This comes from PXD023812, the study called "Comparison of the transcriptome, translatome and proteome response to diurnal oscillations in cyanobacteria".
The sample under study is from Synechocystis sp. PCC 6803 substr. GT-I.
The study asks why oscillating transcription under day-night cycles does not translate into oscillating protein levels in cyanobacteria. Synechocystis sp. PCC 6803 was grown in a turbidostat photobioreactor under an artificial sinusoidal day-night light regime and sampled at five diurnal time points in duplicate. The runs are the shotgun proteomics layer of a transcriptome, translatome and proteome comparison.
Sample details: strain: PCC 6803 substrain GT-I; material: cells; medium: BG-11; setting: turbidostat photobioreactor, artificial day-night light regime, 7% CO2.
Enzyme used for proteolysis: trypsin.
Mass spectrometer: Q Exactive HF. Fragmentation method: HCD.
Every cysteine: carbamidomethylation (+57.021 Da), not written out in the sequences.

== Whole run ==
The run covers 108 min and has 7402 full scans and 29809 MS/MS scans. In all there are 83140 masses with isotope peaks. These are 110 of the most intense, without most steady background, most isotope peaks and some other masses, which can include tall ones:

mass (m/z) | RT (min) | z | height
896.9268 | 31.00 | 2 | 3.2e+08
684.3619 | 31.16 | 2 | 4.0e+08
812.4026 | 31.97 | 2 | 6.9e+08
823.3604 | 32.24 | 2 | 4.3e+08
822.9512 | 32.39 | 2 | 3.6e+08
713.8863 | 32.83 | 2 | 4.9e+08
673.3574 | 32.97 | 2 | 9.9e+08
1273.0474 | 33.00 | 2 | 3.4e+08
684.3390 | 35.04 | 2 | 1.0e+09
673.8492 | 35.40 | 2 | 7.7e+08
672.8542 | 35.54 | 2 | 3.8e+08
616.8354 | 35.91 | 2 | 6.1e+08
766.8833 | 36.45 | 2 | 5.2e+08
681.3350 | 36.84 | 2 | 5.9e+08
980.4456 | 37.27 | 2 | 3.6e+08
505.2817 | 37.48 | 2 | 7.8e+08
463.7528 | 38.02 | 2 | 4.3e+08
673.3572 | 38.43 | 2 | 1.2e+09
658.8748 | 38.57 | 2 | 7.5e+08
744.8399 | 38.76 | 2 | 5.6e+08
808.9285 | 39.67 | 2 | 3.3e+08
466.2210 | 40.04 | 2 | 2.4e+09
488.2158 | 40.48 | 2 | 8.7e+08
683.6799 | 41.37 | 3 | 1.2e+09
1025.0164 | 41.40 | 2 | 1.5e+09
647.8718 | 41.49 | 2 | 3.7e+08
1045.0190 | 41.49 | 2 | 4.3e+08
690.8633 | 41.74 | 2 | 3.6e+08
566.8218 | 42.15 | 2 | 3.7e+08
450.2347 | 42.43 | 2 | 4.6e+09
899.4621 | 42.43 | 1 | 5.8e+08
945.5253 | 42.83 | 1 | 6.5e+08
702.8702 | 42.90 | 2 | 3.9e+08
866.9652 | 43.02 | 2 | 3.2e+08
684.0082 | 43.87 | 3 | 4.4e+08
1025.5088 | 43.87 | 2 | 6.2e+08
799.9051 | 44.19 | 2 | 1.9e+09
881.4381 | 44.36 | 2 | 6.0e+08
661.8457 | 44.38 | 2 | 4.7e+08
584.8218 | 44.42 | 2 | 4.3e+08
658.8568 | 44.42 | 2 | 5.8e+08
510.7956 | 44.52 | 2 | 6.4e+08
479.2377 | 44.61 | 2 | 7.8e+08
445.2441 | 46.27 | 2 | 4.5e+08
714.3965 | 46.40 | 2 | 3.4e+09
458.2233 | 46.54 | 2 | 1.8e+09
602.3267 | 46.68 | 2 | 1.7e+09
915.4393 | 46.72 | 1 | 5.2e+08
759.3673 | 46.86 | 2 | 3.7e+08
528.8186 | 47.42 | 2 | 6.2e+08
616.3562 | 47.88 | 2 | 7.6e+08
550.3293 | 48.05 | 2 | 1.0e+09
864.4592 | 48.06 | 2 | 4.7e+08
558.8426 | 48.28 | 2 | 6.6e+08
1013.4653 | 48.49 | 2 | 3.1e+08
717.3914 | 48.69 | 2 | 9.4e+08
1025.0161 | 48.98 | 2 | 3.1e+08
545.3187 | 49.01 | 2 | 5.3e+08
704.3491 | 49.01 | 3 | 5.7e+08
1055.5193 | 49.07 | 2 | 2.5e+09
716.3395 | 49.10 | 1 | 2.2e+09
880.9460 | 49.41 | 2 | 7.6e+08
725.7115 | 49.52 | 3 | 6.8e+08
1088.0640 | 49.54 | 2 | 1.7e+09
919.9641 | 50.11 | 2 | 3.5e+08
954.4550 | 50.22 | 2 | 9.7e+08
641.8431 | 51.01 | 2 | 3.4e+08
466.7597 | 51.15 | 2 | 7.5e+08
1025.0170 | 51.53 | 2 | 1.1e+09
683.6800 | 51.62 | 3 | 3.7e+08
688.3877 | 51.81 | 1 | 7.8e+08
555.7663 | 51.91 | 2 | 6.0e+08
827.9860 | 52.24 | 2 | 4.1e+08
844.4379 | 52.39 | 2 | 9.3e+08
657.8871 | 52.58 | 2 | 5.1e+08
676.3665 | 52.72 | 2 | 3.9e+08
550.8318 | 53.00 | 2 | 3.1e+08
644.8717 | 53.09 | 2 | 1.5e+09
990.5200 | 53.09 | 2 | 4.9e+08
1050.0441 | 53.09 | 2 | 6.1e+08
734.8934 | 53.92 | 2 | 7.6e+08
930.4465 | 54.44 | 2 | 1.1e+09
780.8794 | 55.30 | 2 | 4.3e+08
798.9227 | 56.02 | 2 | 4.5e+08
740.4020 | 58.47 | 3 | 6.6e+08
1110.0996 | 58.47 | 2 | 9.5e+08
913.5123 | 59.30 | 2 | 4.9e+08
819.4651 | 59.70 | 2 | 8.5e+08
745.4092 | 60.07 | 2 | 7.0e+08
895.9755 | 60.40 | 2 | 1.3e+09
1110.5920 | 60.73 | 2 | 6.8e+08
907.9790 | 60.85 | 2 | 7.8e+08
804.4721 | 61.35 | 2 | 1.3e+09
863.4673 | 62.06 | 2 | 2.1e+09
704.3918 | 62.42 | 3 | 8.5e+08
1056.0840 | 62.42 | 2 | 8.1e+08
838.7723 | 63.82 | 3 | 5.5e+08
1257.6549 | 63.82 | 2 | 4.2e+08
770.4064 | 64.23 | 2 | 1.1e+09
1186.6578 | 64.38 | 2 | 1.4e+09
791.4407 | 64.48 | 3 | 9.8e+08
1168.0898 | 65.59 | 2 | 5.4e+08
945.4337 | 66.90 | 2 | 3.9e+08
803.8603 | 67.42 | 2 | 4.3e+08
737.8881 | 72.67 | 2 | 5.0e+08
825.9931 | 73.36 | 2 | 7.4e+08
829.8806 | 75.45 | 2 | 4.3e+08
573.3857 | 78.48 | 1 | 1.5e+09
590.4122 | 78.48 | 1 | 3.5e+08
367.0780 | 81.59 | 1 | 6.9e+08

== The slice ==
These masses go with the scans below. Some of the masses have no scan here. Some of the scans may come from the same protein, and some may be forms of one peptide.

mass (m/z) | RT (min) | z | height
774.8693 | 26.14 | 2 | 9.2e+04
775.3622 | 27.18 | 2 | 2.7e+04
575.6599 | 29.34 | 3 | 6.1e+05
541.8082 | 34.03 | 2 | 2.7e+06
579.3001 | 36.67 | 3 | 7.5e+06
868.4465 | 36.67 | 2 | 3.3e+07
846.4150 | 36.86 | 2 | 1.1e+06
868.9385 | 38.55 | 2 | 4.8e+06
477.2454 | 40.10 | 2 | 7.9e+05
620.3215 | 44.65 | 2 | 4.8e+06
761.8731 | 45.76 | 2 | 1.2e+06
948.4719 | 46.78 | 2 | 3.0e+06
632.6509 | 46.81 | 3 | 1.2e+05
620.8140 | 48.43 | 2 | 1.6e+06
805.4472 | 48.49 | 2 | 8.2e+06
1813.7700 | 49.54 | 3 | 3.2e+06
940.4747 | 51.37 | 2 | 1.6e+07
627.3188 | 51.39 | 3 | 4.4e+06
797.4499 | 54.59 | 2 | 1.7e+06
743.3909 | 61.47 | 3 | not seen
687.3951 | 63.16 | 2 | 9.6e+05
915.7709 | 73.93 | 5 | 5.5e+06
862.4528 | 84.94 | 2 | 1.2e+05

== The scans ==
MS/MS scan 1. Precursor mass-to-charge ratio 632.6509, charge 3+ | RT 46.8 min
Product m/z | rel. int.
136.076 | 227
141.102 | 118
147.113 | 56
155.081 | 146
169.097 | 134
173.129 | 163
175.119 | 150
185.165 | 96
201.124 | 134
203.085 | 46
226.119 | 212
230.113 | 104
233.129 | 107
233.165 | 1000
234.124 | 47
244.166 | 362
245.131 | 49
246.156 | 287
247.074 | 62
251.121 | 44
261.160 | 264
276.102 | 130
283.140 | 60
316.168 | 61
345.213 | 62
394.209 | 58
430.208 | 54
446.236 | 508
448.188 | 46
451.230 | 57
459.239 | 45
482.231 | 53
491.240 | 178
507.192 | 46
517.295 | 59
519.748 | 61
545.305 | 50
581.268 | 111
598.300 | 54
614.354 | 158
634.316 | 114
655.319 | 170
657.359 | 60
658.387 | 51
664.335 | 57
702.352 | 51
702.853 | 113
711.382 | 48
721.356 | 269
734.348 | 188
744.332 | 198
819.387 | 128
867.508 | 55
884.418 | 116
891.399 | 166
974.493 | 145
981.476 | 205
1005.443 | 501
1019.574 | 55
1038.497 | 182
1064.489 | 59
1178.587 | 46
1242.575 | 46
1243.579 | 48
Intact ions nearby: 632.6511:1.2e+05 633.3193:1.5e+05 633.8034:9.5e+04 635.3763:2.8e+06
Top candidate: IFPAPQGFGPYGM[Oxidation]TATPK (prob. 99%)
Protein: Virginiamycin B lyase (sll0173, Q55557)
Peaks accounted for:
mz,ion
136.08,imm(Y)
147.11,y1
233.17,a2
244.17,y2
261.16,b2
283.14,int PQG
316.17,int FPA
345.21,y3
394.21,int PAPQ
430.21,int PQGF
451.23,int PAPQG
459.24,y9-CH4SO(2+)
482.23,y9-H2O(2+)
491.24,y9(2+)
517.30,y5
519.75,y10(2+)
598.30,int PAPQGF
657.36,y7-CH4SO
664.34,y6
702.35,y14-CH4SO(2+)
711.38,b7
721.36,y7
734.35,y14(2+)
884.42,y8
974.49,y10-CH4SO
981.48,y9
1038.50,y10
1178.59,y12-CH4SO
1242.58,y12
1243.58,y12 isotope

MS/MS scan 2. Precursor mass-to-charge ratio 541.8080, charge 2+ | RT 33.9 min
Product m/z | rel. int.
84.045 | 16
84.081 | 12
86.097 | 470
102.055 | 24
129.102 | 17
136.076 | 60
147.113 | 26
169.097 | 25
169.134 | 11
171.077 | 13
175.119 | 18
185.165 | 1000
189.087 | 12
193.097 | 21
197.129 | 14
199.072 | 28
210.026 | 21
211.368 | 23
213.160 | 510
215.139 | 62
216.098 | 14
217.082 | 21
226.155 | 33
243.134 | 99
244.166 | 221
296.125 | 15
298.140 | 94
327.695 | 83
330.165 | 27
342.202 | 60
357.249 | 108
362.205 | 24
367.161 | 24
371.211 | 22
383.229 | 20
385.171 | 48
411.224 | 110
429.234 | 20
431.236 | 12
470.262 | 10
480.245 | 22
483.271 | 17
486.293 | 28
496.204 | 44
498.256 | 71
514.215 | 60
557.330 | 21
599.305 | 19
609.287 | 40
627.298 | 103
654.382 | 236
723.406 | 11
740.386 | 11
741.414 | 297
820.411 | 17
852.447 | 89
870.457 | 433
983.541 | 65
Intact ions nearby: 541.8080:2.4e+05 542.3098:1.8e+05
Top candidate: VLESPAELPK (prob. 99%)
Protein: Putative ATP-dependent Clp protease proteolytic subunit-like (clpR, P74466)
Peaks accounted for:
mz,ion
84.05,imm(E-H2O)
84.08,imm(K-NH3)
86.10,imm(L/I)
102.06,imm(E)
129.10,y1-H2O
147.11,y1
169.10,int PA
185.17,a2
189.09,int ES-CO
199.07,int ES-H2O
213.16,b2
215.14,int LE-CO
217.08,int ES
226.16,y2-H2O
243.13,int LE
244.17,y2
298.14,int PAE
327.70,y6(2+)
330.17,int LES
342.20,b3
357.25,y3
362.21,y7-H2O(2+)
371.21,y7(2+)
385.17,int ESPA
411.22,b4-H2O
429.23,b4
483.27,y9-H2O(2+)
486.29,y4
557.33,y5
654.38,y6
723.41,y7-H2O
741.41,y7
852.45,y8-H2O
870.46,y8
983.54,y9

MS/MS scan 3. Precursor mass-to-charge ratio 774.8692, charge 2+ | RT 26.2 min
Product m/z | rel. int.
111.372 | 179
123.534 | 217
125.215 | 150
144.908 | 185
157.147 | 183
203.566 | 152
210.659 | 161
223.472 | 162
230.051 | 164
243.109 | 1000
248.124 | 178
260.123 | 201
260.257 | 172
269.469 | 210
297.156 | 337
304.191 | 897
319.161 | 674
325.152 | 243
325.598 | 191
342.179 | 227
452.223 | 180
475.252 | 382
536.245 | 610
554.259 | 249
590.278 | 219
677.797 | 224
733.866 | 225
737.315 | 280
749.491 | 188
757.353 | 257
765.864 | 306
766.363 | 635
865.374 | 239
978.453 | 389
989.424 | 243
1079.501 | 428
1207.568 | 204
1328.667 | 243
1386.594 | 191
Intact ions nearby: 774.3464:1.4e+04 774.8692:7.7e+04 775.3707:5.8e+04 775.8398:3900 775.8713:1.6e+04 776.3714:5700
Top candidate: QNVQTLQM[Oxidation]N[Deamidated]GVGDK (prob. 99%)
Protein: Virginiamycin B lyase (sll0173, Q55557)
Peaks accounted for:
mz,ion
243.11,b2
319.16,y3
325.15,b3-NH3
342.18,b3
452.22,b4-H2O
475.25,y5
554.26,b5-NH3
590.28,y6
737.32,y7
765.86,parent-H2O(2+)
766.36,parent-NH3(2+)
865.37,y8
978.45,y9
1079.50,y10
1207.57,y11

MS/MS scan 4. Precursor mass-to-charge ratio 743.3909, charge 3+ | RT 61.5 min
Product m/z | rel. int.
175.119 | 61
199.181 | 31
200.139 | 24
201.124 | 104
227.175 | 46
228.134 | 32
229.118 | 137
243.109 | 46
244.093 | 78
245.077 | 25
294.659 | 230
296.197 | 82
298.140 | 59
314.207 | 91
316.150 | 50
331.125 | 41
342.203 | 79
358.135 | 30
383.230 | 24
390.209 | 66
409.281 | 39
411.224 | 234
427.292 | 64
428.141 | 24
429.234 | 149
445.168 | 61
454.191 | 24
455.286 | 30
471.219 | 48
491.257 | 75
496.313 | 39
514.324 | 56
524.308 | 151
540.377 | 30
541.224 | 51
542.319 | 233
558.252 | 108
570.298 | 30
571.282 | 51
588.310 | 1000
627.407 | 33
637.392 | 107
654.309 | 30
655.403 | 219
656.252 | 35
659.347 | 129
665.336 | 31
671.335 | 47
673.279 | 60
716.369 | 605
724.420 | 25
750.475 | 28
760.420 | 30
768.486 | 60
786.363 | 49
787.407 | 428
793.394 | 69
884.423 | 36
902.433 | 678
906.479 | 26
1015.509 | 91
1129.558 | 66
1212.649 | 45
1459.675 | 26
Top candidate: IDLSLLLSDQNLDAGAPTSQR isolated at M+1 (prob. 99%)
Protein: Uncharacterized protein sll0103 (sll0103, Q55874)
Peaks accounted for:
mz,ion
175.12,y1
199.18,int LL-CO
200.14,int NL-CO
201.12,a2
227.18,int LL
228.13,int NL
229.12,b2
243.11,int QN
244.09,int DQ
294.66,y5(2+)
298.14,int DLS-H2O
314.21,a3
316.15,int DLS
331.13,int SDQ
342.20,b3
358.14,int DQN
390.21,y3
411.22,b4-H2O
427.29,int LSLL
429.23,b4
445.17,int SDQN
471.22,int DQNL
491.26,y4
514.32,a5
524.31,b5-H2O
542.32,b5
570.30,y5-H2O
571.28,y5-NH3
588.31,y5
627.41,a6
637.39,b6-H2O
655.40,b6
659.35,y6
716.37,y7
750.48,b7-H2O
768.49,b7
787.41,y8
884.42,y9-H2O
902.43,y9
1015.51,y10
1129.56,y11
1212.65,b11
1459.68,y14

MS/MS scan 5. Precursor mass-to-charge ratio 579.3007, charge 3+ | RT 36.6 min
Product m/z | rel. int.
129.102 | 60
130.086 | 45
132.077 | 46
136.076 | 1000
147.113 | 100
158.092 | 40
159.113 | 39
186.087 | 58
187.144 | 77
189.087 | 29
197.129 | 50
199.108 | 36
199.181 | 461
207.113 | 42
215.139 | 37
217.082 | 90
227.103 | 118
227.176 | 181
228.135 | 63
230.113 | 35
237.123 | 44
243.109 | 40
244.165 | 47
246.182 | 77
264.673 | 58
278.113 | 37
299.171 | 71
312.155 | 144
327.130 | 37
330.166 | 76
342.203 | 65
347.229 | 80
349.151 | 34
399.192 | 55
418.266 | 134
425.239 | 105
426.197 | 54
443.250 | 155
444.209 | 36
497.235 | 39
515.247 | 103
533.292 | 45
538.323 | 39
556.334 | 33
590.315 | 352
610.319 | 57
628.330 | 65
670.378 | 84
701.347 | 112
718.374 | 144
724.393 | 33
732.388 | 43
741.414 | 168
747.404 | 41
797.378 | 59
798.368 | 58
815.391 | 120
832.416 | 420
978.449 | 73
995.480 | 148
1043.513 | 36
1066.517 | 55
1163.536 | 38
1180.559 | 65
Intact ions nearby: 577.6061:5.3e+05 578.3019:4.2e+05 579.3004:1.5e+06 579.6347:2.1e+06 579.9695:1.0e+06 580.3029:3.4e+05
Top candidate: IIDTINAYNQGDATVK (prob. 99%)
Protein: Sll1784 protein (sll1784, P73601)
Peaks accounted for:
mz,ion
129.10,y1-H2O
130.09,y1-NH3
136.08,imm(Y)
147.11,y1
158.09,int NA-CO
186.09,int NA
187.14,int TI-CO
189.09,int DT-CO
197.13,int TI-H2O
199.18,a2
215.14,int TI
217.08,int DT
227.18,b2
228.14,int IN
243.11,int NQ
246.18,y2
278.11,int YN
299.17,int INA
312.16,int IDT-H2O
330.17,int IDT
342.20,b3
347.23,y3
349.15,int NAY
418.27,y4
425.24,b4-H2O
443.25,b4
444.21,int DTIN
533.29,y5
538.32,b5-H2O
556.33,b5
590.32,y6
670.38,b6
701.35,y7-NH3
718.37,y7
724.39,b7-NH3
741.41,b7
815.39,y8-NH3
832.42,y8
978.45,y9-NH3
995.48,y9
1066.52,y10
1163.54,y11-NH3
1180.56,y11

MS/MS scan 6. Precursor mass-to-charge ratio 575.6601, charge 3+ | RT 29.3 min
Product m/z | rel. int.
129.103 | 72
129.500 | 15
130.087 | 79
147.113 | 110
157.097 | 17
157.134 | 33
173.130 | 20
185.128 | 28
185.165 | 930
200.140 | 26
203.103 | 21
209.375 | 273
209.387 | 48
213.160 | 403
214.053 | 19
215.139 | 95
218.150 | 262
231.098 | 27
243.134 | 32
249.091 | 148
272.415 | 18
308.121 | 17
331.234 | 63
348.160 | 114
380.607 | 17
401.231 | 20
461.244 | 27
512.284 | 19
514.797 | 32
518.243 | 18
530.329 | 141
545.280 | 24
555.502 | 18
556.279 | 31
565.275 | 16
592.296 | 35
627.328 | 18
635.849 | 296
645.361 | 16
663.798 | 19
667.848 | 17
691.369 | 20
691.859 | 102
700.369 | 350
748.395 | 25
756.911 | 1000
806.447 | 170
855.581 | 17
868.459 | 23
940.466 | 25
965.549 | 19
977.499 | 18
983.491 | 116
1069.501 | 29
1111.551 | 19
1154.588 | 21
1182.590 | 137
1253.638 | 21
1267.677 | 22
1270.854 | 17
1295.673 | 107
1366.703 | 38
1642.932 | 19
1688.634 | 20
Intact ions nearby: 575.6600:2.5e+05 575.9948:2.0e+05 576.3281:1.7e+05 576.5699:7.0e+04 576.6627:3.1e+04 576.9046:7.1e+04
Top candidate: IVIENQQVRN[Deamidated]GAAIAK (prob. 98%)
Protein: Uncharacterized protein sll0103 (sll0103, Q55874)
Peaks accounted for:
mz,ion
129.10,y1-H2O
130.09,y1-NH3
147.11,y1
157.13,int AI-CO
185.13,int AI
185.17,a2
200.14,y2-H2O
213.16,b2
215.14,int IE-CO
218.15,y2
243.13,int IE
331.23,y3
401.23,y8(2+)
514.80,y10(2+)
530.33,y6
627.33,y12-NH3(2+)
635.85,y12(2+)
645.36,y7
691.37,y13-H2O(2+)
691.86,y13-NH3(2+)
700.37,y13(2+)
748.40,y14-NH3(2+)
756.91,y14(2+)
806.45,y15(2+)

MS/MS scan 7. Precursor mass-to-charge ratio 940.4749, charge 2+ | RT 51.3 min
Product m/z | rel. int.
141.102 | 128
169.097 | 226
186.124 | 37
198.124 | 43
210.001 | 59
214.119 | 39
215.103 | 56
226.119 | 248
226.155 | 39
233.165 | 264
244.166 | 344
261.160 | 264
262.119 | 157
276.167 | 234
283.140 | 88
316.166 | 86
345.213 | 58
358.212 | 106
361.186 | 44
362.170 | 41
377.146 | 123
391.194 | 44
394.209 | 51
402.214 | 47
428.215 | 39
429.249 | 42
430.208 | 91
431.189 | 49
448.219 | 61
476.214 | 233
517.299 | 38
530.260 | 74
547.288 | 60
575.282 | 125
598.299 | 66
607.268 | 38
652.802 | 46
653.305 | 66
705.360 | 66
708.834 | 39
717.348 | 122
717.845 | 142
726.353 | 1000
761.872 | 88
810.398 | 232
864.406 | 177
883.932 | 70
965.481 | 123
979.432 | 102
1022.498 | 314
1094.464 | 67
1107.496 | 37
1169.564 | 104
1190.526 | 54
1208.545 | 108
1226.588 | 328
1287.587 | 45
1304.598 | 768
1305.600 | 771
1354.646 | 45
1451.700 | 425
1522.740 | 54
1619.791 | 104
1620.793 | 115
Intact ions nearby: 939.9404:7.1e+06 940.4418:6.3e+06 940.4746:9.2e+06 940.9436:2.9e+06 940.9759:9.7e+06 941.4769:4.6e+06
Against scan 1, this peptide measures about 16.00 Da lighter. The peaks in common include that scan's b2, y2, y3 and y5. Shifted by that mass, divided by the ion's charge: that scan's y7 to 705.36, y9 to 965.48, y10 to 1022.50, y12 to 1226.59, y14(2+) to 726.35.
Top candidate: IFPAPQGFGPYGMTATPK (prob. 99%)
Protein: Virginiamycin B lyase (sll0173, Q55557)
Peaks accounted for:
mz,ion
141.10,int PA-CO
169.10,int PA
198.12,int PQ-CO
226.12,int PQ
226.16,y2-H2O
233.17,a2
244.17,y2
261.16,b2
262.12,int GFG
283.14,int PQG
316.17,int FPA
345.21,y3
358.21,b3
394.21,int PAPQ
429.25,b4
430.21,int PQGF
517.30,y5
598.30,int PAPQGF
705.36,y7
717.35,y14-H2O(2+)
717.85,y14-NH3(2+)
726.35,y14(2+)
761.87,y15(2+)
810.40,y16(2+)
883.93,y17(2+)
965.48,y9
1022.50,y10
1169.56,y11
1226.59,y12
1354.65,y13
1451.70,y14
1522.74,y15
1619.79,y16
1620.79,y16 isotope

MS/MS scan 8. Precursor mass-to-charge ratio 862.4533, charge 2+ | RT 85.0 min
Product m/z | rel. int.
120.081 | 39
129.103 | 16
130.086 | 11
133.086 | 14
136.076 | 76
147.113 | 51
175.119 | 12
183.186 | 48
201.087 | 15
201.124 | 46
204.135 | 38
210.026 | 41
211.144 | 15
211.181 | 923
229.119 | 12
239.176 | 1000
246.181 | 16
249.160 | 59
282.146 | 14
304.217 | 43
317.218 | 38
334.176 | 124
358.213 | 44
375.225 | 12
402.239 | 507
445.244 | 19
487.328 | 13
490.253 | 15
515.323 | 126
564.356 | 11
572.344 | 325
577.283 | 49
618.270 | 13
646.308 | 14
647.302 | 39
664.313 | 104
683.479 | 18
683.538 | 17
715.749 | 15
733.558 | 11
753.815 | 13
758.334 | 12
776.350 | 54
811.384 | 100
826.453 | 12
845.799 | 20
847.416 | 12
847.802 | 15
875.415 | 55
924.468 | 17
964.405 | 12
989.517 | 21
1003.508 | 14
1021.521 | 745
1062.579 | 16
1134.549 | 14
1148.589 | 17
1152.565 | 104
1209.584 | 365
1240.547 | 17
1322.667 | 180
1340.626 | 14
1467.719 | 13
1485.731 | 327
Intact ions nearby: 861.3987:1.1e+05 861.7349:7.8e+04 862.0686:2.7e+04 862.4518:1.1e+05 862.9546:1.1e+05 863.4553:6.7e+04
Top candidate: [Delta:H(2)C(2)]-IVYLGMPLFSSDEVK (prob. 90%)
Protein: Putative ATP-dependent Clp protease proteolytic subunit-like (clpR, P74466)
Peaks accounted for:
mz,ion
120.08,imm(F)
129.10,y1-H2O
130.09,y1-NH3
136.08,imm(Y)
147.11,y1
201.12,int EV-CO
211.14,int PL
211.18,a2
229.12,int EV
239.18,b2
246.18,y2
334.18,int YLG
358.21,int PLF
375.23,y3
402.24,b3
445.24,int PLFS
487.33,a4
490.25,y4
515.32,b4
572.34,b5
577.28,y5
646.31,y6-H2O
647.30,int PLFSSD
664.31,y6
811.38,y7
924.47,y8
1003.51,y9-H2O
1021.52,y9
1134.55,y10-H2O
1152.57,y10
1209.58,y11
1322.67,y12
1467.72,y13-H2O
1485.73,y13

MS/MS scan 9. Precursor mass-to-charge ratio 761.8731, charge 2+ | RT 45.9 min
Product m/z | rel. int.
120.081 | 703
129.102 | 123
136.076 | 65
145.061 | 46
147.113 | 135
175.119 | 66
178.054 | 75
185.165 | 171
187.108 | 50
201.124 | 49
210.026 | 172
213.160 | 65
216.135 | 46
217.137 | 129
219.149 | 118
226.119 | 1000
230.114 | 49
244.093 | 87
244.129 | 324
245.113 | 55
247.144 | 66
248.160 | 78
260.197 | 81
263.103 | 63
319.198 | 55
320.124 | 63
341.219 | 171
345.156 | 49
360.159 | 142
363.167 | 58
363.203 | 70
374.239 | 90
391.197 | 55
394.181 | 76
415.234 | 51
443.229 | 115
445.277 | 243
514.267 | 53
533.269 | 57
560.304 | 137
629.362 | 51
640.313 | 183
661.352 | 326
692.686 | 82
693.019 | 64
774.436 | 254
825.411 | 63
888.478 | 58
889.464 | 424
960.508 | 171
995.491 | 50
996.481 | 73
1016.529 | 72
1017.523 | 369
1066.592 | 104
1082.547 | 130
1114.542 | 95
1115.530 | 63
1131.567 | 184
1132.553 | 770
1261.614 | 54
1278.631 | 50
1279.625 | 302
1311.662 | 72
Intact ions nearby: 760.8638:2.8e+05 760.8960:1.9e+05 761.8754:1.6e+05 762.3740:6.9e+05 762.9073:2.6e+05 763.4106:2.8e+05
Top candidate: GSVFN[Deamidated]GAN[Deamidated]LTDANLK (prob. 99%)
Protein: Sll0577 protein (sll0577, P74725)
Peaks accounted for:
mz,ion
120.08,imm(F)
129.10,y1-H2O
145.06,b2
147.11,y1
187.11,int SV
216.14,a3
219.15,int VF-CO
226.12,b3-H2O
244.09,int N[Deamidated]GA
244.13,b3
247.14,int VF
260.20,y2
263.10,int FN[Deamidated]
320.12,int FN[Deamidated]G
363.20,a4
374.24,y3
391.20,b4
445.28,y4
560.30,y5
640.31,y12(2+)
661.35,y6
774.44,y7
889.46,y8
960.51,y9
1017.52,y10
1114.54,y11-H2O
1115.53,y11-NH3
1132.55,y11
1261.61,y12-H2O
1279.63,y12

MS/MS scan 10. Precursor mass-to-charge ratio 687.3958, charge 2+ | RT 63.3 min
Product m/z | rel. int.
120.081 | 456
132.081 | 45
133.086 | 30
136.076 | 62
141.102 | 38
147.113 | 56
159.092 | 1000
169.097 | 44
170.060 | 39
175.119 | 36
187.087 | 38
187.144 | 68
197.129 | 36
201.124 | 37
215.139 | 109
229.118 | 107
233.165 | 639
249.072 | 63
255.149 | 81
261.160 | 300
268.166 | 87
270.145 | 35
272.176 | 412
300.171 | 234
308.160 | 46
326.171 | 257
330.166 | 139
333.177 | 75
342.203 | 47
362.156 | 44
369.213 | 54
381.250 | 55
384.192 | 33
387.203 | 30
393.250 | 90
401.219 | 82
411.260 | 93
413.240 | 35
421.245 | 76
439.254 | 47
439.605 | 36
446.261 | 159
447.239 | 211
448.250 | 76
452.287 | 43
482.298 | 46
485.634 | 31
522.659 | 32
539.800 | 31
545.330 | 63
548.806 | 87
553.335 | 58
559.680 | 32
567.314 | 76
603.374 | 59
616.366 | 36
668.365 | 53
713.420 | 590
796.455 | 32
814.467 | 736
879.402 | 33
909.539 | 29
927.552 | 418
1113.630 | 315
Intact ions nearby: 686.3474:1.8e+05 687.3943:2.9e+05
Top candidate: FLWITPAVLADK (prob. 99%)
Protein: Ribonuclease 3 2 (rnc2, Q55637)
Peaks accounted for:
mz,ion
120.08,imm(F)
141.10,int PA-CO
147.11,y1
159.09,imm(W)
169.10,int PA
187.14,int IT-CO
197.13,int IT-H2O
215.14,int IT
233.17,a2
261.16,b2
268.17,int PAV
270.15,int TPA
300.17,y6-NH3(2+)
333.18,y3
369.21,int TPAV
381.25,int PAVL
401.22,int WIT
446.26,y4
447.24,b3
452.29,int PAVLA
545.33,y5
548.81,y10-NH3(2+)
567.31,int PAVLAD
616.37,y6
713.42,y7
796.46,y8-H2O
814.47,y8
909.54,y9-H2O
927.55,y9
1113.63,y10

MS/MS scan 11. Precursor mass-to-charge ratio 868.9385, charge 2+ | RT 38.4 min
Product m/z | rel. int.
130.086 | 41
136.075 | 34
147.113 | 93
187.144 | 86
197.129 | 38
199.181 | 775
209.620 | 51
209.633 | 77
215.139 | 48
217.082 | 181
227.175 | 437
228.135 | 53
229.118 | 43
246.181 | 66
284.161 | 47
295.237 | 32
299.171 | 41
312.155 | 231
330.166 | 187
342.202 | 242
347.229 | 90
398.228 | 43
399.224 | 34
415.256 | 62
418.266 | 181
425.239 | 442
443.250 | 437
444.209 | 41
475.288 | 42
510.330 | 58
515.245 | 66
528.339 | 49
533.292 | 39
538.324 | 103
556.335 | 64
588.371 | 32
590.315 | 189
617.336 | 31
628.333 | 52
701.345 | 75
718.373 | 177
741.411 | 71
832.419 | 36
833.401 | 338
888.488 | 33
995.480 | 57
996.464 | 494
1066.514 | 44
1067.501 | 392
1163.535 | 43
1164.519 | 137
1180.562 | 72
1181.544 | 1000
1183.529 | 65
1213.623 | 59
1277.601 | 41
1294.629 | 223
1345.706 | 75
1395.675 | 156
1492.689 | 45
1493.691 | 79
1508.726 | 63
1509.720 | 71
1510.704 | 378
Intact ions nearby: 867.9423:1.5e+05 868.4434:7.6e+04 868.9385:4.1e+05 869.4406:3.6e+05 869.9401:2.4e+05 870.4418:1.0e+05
Relative to scan 5, this peptide measures about 0.98 Da heavier. Recurring here: that scan's b7, y1, y2, y3, y4, y5, y6 and y7. Moved by the same mass: that scan's y8 to 833.40, y9 to 996.46, y10 to 1067.50, y11 to 1181.54.
Top candidate: IIDTINAYN[Deamidated]QGDATVK (prob. 99%)
Protein: Sll1784 protein (sll1784, P73601)
Peaks accounted for:
mz,ion
130.09,y1-NH3
136.08,imm(Y)
147.11,y1
187.14,int TI-CO
197.13,int TI-H2O
199.18,a2
215.14,int TI
217.08,int DT
227.18,b2
228.14,int IN
229.12,int ID
246.18,y2
299.17,int INA
312.16,int IDT-H2O
330.17,int IDT
342.20,b3
347.23,y3
415.26,a4
418.27,y4
425.24,b4-H2O
443.25,b4
444.21,int DTIN
528.34,a5
533.29,y5
538.32,b5-H2O
556.34,b5
590.32,y6
701.35,y7-NH3
718.37,y7
741.41,b7
833.40,y8
996.46,y9
1067.50,y10
1163.54,y11-H2O
1164.52,y11-NH3
1181.54,y11
1277.60,y12-NH3
1294.63,y12
1395.68,y13
1492.69,y14-H2O
1493.69,y14-H2O isotope
1510.70,y14

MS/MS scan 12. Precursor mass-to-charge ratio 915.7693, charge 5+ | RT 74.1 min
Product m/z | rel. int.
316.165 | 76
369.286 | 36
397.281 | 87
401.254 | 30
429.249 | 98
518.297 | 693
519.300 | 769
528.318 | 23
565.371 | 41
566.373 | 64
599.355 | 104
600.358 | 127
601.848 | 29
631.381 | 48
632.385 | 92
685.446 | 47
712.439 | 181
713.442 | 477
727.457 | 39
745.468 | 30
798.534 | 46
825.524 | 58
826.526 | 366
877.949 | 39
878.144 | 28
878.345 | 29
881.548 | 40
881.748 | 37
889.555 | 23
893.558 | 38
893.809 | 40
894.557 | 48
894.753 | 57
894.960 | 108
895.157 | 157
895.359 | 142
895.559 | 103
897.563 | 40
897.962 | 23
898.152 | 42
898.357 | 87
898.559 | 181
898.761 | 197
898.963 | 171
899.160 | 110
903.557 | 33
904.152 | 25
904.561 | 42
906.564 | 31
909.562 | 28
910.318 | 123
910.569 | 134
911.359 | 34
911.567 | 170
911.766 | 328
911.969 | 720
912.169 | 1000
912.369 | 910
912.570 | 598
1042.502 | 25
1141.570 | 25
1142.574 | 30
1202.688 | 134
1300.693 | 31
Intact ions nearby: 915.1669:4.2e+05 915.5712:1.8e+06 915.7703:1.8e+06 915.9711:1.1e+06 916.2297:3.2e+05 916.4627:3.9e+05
Top candidate: none found

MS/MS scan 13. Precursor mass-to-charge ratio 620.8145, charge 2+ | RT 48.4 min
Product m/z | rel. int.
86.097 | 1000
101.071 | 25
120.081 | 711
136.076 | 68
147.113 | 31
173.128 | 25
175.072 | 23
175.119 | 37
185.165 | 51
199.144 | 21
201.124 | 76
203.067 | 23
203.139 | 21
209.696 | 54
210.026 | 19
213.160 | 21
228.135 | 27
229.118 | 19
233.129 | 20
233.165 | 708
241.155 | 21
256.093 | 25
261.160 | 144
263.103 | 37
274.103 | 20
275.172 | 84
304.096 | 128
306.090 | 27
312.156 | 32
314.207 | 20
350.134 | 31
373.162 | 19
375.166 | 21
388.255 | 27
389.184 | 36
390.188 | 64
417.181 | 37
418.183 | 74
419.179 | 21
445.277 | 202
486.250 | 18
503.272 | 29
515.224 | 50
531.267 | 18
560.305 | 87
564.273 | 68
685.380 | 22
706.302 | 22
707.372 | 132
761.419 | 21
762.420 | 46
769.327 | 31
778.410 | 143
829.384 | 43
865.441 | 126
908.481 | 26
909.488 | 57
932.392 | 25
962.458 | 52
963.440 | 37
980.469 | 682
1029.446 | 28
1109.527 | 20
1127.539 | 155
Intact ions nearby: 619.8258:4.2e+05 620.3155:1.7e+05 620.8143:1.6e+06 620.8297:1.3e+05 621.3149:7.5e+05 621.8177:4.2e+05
Top candidate: IFN[Deamidated]SAFDGLGAK (prob. 99%)
Protein: Slr0605 protein (slr0605, P74752)
Peaks accounted for:
mz,ion
86.10,imm(L/I)
120.08,imm(F)
147.11,y1
175.07,int N[Deamidated]S-CO
201.12,y2-NH3
203.07,int N[Deamidated]S
228.14,int GLG
233.17,a2
256.09,int N[Deamidated]SA-H2O
261.16,b2
263.10,int FN[Deamidated]
274.10,int N[Deamidated]SA
275.17,y3
350.13,int FN[Deamidated]S
388.26,y4
445.28,y5
560.31,y6
564.27,y11(2+)
707.37,y7
778.41,y8
865.44,y9
962.46,y10-H2O
963.44,y10-NH3
980.47,y10
1109.53,y11-H2O
1127.54,y11

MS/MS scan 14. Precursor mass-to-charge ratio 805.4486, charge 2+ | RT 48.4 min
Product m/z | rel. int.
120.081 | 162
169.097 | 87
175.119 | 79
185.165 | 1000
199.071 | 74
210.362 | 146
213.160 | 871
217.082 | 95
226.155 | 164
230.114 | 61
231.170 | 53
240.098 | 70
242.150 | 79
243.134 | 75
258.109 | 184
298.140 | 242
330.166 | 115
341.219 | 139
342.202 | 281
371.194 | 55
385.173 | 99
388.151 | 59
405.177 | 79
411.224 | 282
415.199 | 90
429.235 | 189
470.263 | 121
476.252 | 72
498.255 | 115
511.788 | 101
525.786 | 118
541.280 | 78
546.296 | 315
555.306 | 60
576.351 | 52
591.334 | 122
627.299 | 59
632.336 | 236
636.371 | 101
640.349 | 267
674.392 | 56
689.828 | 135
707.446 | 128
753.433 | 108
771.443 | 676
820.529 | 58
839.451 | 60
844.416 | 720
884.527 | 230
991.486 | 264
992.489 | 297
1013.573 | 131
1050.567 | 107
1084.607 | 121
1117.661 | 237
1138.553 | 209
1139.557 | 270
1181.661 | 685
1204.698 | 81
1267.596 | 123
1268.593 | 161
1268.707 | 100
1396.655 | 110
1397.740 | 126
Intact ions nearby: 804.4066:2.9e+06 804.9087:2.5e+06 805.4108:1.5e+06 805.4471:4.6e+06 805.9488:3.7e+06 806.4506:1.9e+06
Compared with scan 2, the neutral mass is about 527.28 Da heavier. The peaks in common include that scan's b2, b3 and b4. Shifted by that mass: scan 2's y1 to 674.39 (y6 here), y2 to 771.44 (y7 here), y3 to 884.53 (y8 here), y4 to 1013.57 (y9 here), y5 to 1084.61 (y10 here).
Top candidate: VLESPAELPKPM[Oxidation]AVI (prob. 99%)
Protein: Putative ATP-dependent Clp protease proteolytic subunit-like (clpR, P74466)
Peaks accounted for:
mz,ion
169.10,int PA
185.17,a2
199.07,int ES-H2O
213.16,b2
217.08,int ES
226.16,int PK
231.17,y2
243.13,int LE
298.14,int PAE
330.17,int LES
342.20,b3
385.17,int ESPA
411.22,b4-H2O
415.20,int PM[Oxidation]AV
429.24,b4
541.28,int PKPM[Oxidation]A
546.30,y5
591.33,y11(2+)
636.37,int PAELPK
640.35,int PKPM[Oxidation]AV
674.39,y6
707.45,y7-CH4SO
771.44,y7
820.53,y8-CH4SO
839.45,b8
884.53,y8
1013.57,y9
1084.61,y10
1117.66,y11-CH4SO
1181.66,y11
1204.70,y12-CH4SO
1397.74,y13
Probably mixed in: VIQEFFPDSQLER/2 at m/z 804.41, with y1 175.12, b3 341.22, b4 470.26, y5 632.34, y7 844.42, y8 991.49, y9 1138.55, y10 1267.60

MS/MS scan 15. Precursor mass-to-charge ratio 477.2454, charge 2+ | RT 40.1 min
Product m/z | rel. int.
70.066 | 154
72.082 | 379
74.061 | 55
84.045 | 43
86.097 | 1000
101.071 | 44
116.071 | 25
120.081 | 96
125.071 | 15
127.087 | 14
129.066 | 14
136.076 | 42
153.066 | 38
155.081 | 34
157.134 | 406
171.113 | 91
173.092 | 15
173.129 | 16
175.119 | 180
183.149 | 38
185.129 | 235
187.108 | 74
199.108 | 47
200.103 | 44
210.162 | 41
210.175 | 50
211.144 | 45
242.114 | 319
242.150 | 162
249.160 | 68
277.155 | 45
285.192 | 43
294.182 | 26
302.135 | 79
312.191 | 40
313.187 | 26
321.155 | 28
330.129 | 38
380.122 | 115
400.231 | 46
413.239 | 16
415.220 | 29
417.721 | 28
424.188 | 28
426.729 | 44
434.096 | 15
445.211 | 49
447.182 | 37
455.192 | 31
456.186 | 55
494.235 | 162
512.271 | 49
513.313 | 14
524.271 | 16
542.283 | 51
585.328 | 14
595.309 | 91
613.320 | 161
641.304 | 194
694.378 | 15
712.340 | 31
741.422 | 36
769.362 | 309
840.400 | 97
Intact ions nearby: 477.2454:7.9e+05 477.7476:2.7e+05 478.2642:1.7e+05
Top candidate: LAGAFGFDR (prob. 99%)
Protein: Slr1762 protein (slr1762, P73039)
Peaks accounted for:
mz,ion
86.10,imm(L/I)
101.07,int AG-CO
120.08,imm(F)
129.07,int AG
157.13,a2
175.12,y1
185.13,b2
200.10,int AGA
242.15,b3
285.19,a4
313.19,b4
321.16,y5(2+)
494.24,y4
641.30,y5
712.34,y6
769.36,y7
840.40,y8

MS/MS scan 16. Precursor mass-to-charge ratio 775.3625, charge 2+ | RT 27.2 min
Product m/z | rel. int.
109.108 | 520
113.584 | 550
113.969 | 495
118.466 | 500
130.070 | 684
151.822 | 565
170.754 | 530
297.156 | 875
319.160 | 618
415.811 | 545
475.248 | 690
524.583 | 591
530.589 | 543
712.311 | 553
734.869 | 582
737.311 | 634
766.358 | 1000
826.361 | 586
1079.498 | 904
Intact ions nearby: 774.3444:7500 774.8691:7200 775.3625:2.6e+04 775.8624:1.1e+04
Top candidate: QN[Deamidated]VQTLQM[Oxidation]N[Deamidated]GVGDK (prob. 30%)
Protein: Virginiamycin B lyase (sll0173, Q55557), if the peptide is right
Peaks accounted for:
mz,ion
319.16,y3
475.25,y5
737.31,y7
766.36,parent-H2O(2+)
1079.50,y10

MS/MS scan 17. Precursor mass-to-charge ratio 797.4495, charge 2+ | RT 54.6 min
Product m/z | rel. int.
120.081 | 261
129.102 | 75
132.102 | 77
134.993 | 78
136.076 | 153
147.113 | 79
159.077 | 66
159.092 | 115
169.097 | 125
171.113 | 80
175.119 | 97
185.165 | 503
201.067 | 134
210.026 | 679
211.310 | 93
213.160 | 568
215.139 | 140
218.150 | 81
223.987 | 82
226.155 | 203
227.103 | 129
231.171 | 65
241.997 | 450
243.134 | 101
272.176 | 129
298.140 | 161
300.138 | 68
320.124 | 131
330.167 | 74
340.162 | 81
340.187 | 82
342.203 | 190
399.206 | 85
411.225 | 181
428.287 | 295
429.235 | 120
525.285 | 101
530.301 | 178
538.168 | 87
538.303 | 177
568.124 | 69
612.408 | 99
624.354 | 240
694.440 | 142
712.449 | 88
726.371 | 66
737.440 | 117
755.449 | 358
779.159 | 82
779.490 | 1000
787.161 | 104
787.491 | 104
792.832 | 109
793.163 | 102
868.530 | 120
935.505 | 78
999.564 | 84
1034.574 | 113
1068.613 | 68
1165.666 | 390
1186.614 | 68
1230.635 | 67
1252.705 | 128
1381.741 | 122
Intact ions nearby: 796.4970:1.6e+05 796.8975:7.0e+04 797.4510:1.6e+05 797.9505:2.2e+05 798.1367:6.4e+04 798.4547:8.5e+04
Against scan 14, the neutral mass is about 16.00 Da lighter. The peaks in common include scan 14's b2, b3, b4 and y2. Moved by the same mass: that scan's y5 to 530.30, y7 to 755.45, y8 to 868.53, y10 to 1068.61, y11 to 1165.67.
Top candidate: VLESPAELPKPMAVI (prob. 99%)
Protein: Putative ATP-dependent Clp protease proteolytic subunit-like (clpR, P74466)
Peaks accounted for:
mz,ion
132.10,y1
185.17,a2
213.16,b2
231.17,y2
298.14,int PAE
300.14,int PMA
330.17,int LES
340.19,int ELP
342.20,b3
399.21,int PMAV
411.23,b4-H2O
429.24,b4
525.29,int PKPMA
530.30,y5
624.35,int PKPMAV
726.37,b7
755.45,y7
868.53,y8
1068.61,y10
1165.67,y11
1252.71,y12
1381.74,y13
Probably mixed in: FGDFQCNIALPLAK/2 at m/z 797.41, with y1 147.11, y2 218.15, b3 320.12, y4 428.29, y6 612.41, y9 999.56

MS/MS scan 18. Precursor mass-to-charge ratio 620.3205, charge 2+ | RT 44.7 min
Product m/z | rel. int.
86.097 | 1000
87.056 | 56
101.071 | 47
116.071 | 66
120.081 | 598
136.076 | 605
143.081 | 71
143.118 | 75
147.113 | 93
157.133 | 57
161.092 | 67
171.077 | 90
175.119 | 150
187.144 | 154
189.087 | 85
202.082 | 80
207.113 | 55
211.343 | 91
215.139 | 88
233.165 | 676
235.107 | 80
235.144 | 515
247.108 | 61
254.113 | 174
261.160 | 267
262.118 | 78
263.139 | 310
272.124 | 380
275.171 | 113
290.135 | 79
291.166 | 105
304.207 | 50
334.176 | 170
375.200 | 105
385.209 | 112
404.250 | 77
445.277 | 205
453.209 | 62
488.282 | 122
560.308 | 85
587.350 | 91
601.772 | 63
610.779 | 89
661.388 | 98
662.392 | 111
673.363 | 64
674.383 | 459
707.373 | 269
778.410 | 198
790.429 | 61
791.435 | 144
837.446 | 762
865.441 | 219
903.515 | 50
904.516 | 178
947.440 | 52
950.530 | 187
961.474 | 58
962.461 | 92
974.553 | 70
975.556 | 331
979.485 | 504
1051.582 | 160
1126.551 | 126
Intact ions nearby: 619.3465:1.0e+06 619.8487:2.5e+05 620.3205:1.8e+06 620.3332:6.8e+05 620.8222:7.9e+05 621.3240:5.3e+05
Relative to scan 13, this peptide measures about 0.99 Da lighter. Shared peaks include that scan's b2, y1, y3, y5, y6, y7, y8 and y9. Moved by the same mass: that scan's y10 to 979.49, y11 to 1126.55.
Top candidate: IFNSAFDGLGAK (prob. 99%)
Protein: Slr0605 protein (slr0605, P74752)
Peaks accounted for:
mz,ion
86.10,imm(L/I)
87.06,imm(N)
120.08,imm(F)
147.11,y1
233.17,a2
261.16,b2
275.17,y3
375.20,b3
445.28,y5
560.31,y6
707.37,y7
778.41,y8
865.44,y9
961.47,y10-H2O
962.46,y10-NH3
979.49,y10
1126.55,y11
Probably mixed in: STTLYSVLAER/2 at m/z 620.33, with y1 175.12, b2 189.09, b3 290.14, y4 488.28, y5 587.35, y6 674.38, y7 837.45, y8 950.53, y9 1051.58

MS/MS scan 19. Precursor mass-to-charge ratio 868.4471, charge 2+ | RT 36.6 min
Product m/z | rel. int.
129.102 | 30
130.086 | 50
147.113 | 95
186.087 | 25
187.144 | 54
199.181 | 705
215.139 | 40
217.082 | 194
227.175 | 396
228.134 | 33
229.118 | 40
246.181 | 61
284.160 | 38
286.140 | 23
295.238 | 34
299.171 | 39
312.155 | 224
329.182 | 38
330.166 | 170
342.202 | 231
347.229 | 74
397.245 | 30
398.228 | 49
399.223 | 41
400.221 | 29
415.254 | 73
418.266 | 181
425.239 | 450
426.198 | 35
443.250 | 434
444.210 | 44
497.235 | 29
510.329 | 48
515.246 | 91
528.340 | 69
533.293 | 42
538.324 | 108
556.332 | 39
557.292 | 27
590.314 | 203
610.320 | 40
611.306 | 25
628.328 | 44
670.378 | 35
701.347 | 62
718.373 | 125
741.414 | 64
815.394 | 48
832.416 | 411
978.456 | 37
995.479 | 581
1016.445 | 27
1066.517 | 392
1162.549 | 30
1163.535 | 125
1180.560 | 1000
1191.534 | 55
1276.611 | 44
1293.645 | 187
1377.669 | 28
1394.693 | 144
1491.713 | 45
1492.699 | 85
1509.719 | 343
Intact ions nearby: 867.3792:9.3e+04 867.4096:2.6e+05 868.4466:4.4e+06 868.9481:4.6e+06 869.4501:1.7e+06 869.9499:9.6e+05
Same neutral mass as scan 5, in a different charge state and at about the same time. The peaks in common include scan 5's y4, y5, y6, y7, y8, y9, y10 and y11.
Top candidate: IIDTINAYNQGDATVK (prob. 99%)
Protein: Sll1784 protein (sll1784, P73601)
Peaks accounted for:
mz,ion
129.10,y1-H2O
130.09,y1-NH3
147.11,y1
186.09,int NA
187.14,int TI-CO
199.18,a2
215.14,int TI
217.08,int DT
227.18,b2
228.13,int IN
229.12,int ID
246.18,y2
299.17,int INA
312.16,int IDT-H2O
329.18,int TIN
330.17,int IDT
342.20,b3
347.23,y3
400.22,int TINA
415.25,a4
418.27,y4
425.24,b4-H2O
443.25,b4
444.21,int DTIN
528.34,a5
533.29,y5
538.32,b5-H2O
556.33,b5
590.31,y6
670.38,b6
701.35,y7-NH3
718.37,y7
741.41,b7
815.39,y8-NH3
832.42,y8
978.46,y9-NH3
995.48,y9
1066.52,y10
1162.55,y11-H2O
1163.54,y11-NH3
1180.56,y11
1276.61,y12-NH3
1293.65,y12
1377.67,y13-NH3
1394.69,y13
1491.71,y14-H2O
1492.70,y14-NH3
1509.72,y14

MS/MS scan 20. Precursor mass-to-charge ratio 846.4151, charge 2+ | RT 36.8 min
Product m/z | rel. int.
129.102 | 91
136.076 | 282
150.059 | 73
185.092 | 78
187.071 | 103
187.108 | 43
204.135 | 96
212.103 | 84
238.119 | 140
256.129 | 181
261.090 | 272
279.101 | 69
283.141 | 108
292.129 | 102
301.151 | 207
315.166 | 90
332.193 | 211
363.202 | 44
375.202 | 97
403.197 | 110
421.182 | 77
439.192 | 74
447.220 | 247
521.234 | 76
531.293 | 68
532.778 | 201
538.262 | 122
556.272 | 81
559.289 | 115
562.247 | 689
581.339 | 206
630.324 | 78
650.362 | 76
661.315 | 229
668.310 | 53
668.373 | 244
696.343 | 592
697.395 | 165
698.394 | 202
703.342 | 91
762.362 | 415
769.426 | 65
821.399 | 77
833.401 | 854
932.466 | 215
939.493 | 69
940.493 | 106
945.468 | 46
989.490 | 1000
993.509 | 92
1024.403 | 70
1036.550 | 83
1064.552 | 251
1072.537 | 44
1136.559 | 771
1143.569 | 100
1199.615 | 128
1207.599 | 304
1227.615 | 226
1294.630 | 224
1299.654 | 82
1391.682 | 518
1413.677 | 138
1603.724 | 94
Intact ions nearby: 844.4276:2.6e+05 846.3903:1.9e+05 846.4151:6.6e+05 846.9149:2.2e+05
Top candidate: VSNPSAFGVATVN[Deamidated]DQGK (prob. 99%)
Protein: Glucose-1-phosphate thymidylyltransferase (rfbA, Q55689)
Peaks accounted for:
mz,ion
129.10,y1-H2O
185.09,int PS
187.11,b2
204.14,y2
212.10,int NP
238.12,int PSA-H2O
256.13,int PSA
283.14,b3-H2O
301.15,b3
315.17,y3-NH3
332.19,y3
375.20,int AFGV
403.20,int PSAF
447.22,y4
538.26,b6-H2O
556.27,b6
559.29,int PSAFGV
562.25,y5
661.32,y6
696.34,y14(2+)
703.34,b7
762.36,y7
833.40,y8
932.47,y9
989.49,y10
1136.56,y11
1207.60,y12
1294.63,y13
1391.68,y14

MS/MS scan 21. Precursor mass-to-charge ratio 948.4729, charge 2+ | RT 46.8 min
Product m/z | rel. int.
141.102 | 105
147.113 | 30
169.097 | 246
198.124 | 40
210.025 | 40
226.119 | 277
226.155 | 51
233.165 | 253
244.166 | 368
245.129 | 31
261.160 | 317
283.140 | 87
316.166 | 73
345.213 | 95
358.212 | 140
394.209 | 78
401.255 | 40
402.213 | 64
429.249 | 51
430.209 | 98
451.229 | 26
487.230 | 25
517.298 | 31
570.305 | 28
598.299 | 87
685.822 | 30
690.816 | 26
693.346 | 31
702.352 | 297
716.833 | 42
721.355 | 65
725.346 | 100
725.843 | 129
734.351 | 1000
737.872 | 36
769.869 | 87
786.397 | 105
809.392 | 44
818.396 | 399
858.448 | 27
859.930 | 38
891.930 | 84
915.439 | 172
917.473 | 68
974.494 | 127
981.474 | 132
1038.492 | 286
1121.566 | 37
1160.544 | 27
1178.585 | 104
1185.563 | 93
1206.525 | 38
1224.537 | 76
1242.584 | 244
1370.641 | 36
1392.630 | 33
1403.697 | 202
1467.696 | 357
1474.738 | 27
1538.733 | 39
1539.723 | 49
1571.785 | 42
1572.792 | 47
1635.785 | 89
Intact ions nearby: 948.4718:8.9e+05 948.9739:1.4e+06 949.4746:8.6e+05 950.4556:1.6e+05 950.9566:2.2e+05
Same neutral mass as scan 1, at another charge and at about the same time. Shared peaks include that scan's y2, y3, y5, y7, y9, y10, y12 and y14(2+).
Top candidate: IFPAPQGFGPYGM[Oxidation]TATPK (prob. 99%)
Protein: Virginiamycin B lyase (sll0173, Q55557)
Peaks accounted for:
mz,ion
141.10,int PA-CO
147.11,y1
169.10,int PA
198.12,int PQ-CO
226.12,int PQ
226.16,y2-H2O
233.17,a2
244.17,y2
245.13,int FP
261.16,b2
283.14,int PQG
316.17,int FPA
345.21,y3
358.21,b3
394.21,int PAPQ
401.26,a4
429.25,b4
430.21,int PQGF
451.23,int PAPQG
487.23,int PQGFG
517.30,y5
598.30,int PAPQGF
685.82,y13(2+)
702.35,y14-CH4SO(2+)
721.36,y7
725.35,y14-H2O(2+)
725.84,y14-NH3(2+)
734.35,y14(2+)
737.87,y15-CH4SO(2+)
769.87,y15(2+)
786.40,y16-CH4SO(2+)
809.39,y16-H2O(2+)
818.40,y16(2+)
858.45,b8
859.93,y17-CH4SO(2+)
891.93,y17(2+)
917.47,y9-CH4SO
974.49,y10-CH4SO
981.47,y9
1038.49,y10
1121.57,y11-CH4SO
1178.59,y12-CH4SO
1185.56,y11
1242.58,y12
1370.64,y13
1403.70,y14-CH4SO
1467.70,y14
1474.74,y15-CH4SO
1538.73,y15
1571.79,y16-CH4SO
1572.79,y16-CH4SO isotope
1635.79,y16

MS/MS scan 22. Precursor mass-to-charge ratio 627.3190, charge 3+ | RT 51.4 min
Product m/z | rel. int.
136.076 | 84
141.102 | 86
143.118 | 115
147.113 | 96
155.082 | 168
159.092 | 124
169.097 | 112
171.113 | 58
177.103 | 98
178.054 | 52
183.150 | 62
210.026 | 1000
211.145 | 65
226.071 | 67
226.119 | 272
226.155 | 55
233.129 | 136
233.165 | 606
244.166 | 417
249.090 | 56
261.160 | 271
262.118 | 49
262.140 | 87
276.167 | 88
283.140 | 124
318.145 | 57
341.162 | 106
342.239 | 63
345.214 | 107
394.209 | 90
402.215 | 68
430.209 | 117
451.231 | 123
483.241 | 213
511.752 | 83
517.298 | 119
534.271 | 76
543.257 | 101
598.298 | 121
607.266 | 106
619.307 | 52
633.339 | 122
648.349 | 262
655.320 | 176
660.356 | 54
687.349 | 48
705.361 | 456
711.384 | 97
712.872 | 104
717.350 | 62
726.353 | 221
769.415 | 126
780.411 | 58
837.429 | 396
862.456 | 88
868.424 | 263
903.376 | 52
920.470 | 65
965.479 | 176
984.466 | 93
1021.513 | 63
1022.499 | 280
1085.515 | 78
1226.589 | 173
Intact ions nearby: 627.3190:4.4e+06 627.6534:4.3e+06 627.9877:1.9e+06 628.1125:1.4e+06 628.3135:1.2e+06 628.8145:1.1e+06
Same neutral mass as scan 7, in a different charge state and at about the same time. The peaks in common include that scan's y2, y3, y5, y7, y9, y10, y12 and y14(2+).
Top candidate: IFPAPQGFGPYGMTATPK (prob. 99%)
Protein: Virginiamycin B lyase (sll0173, Q55557)
Peaks accounted for:
mz,ion
136.08,imm(Y)
141.10,int PA-CO
147.11,y1
155.08,int GP
169.10,int PA
226.12,int PQ
226.16,y2-H2O
233.17,a2
244.17,y2
261.16,b2
262.12,int GFG
283.14,int PQG
318.15,int GPY
345.21,y3
394.21,int PAPQ
430.21,int PQGF
451.23,int PAPQG
483.24,y9(2+)
511.75,y10(2+)
517.30,y5
598.30,int PAPQGF
687.35,y7-H2O
705.36,y7
711.38,b7
717.35,y14-H2O(2+)
726.35,y14(2+)
868.42,y8
965.48,y9
1022.50,y10
1226.59,y12

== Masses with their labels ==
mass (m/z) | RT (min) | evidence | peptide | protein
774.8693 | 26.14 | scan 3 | QNVQTLQM[Oxidation]N[Deamidated]GVGDK | Virginiamycin B lyase (Q55557)
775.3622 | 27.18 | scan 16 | QN[Deamidated]VQTLQM[Oxidation]N[Deamidated]GVGDK (only a guess) | Virginiamycin B lyase (Q55557), if the peptide is right
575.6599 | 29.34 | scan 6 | IVIENQQVRN[Deamidated]GAAIAK | sll0103
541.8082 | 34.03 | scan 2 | VLESPAELPK | clpR
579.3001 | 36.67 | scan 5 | IIDTINAYNQGDATVK | Sll1784 protein (P73601)
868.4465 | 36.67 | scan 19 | IIDTINAYNQGDATVK | Sll1784 protein (P73601)
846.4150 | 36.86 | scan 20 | VSNPSAFGVATVN[Deamidated]DQGK | rfbA
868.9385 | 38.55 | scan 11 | IIDTINAYN[Deamidated]QGDATVK | Sll1784 protein (P73601)
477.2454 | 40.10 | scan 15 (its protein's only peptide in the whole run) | LAGAFGFDR | Slr1762 protein (P73039) (rests on one peptide)
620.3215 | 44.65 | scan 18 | IFNSAFDGLGAK | Slr0605 protein (P74752)
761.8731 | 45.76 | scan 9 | GSVFN[Deamidated]GAN[Deamidated]LTDANLK | Sll0577 protein (P74725)
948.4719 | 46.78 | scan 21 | IFPAPQGFGPYGM[Oxidation]TATPK | Virginiamycin B lyase (Q55557)
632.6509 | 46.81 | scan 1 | IFPAPQGFGPYGM[Oxidation]TATPK | Virginiamycin B lyase (Q55557)
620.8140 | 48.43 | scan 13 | IFN[Deamidated]SAFDGLGAK | Slr0605 protein (P74752)
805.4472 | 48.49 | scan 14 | VLESPAELPKPM[Oxidation]AVI | clpR
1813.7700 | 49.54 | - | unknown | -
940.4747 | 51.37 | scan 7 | IFPAPQGFGPYGMTATPK | Virginiamycin B lyase (Q55557)
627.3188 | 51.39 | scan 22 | IFPAPQGFGPYGMTATPK | Virginiamycin B lyase (Q55557)
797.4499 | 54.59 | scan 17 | VLESPAELPKPMAVI | clpR
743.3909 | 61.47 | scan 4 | IDLSLLLSDQNLDAGAPTSQR isolated at M+1 | sll0103
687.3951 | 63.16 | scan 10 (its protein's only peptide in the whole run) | FLWITPAVLADK | rnc2 (rests on one peptide)
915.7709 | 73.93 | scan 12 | unknown | -
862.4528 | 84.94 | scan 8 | [Delta:H(2)C(2)]-IVYLGMPLFSSDEVK | clpR

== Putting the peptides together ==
- Scans 1, 3, 7, 21 and 22: 2 peptides of Virginiamycin B lyase (sll0173, Q55557). These scans cover residues 186-203 and 321-334 of its 352 residues. Scan 16 may belong here too.
- Scans 2, 8, 14 and 17: 3 peptides of Putative ATP-dependent Clp protease proteolytic subunit-like (clpR, P74466). These scans cover residues 32-46 and 211-225 of its 225 residues.
- Scans 4 and 6: 2 peptides of Uncharacterized protein sll0103 (sll0103, Q55874). These scans cover residues 3-23 and 90-105 of its 420 residues.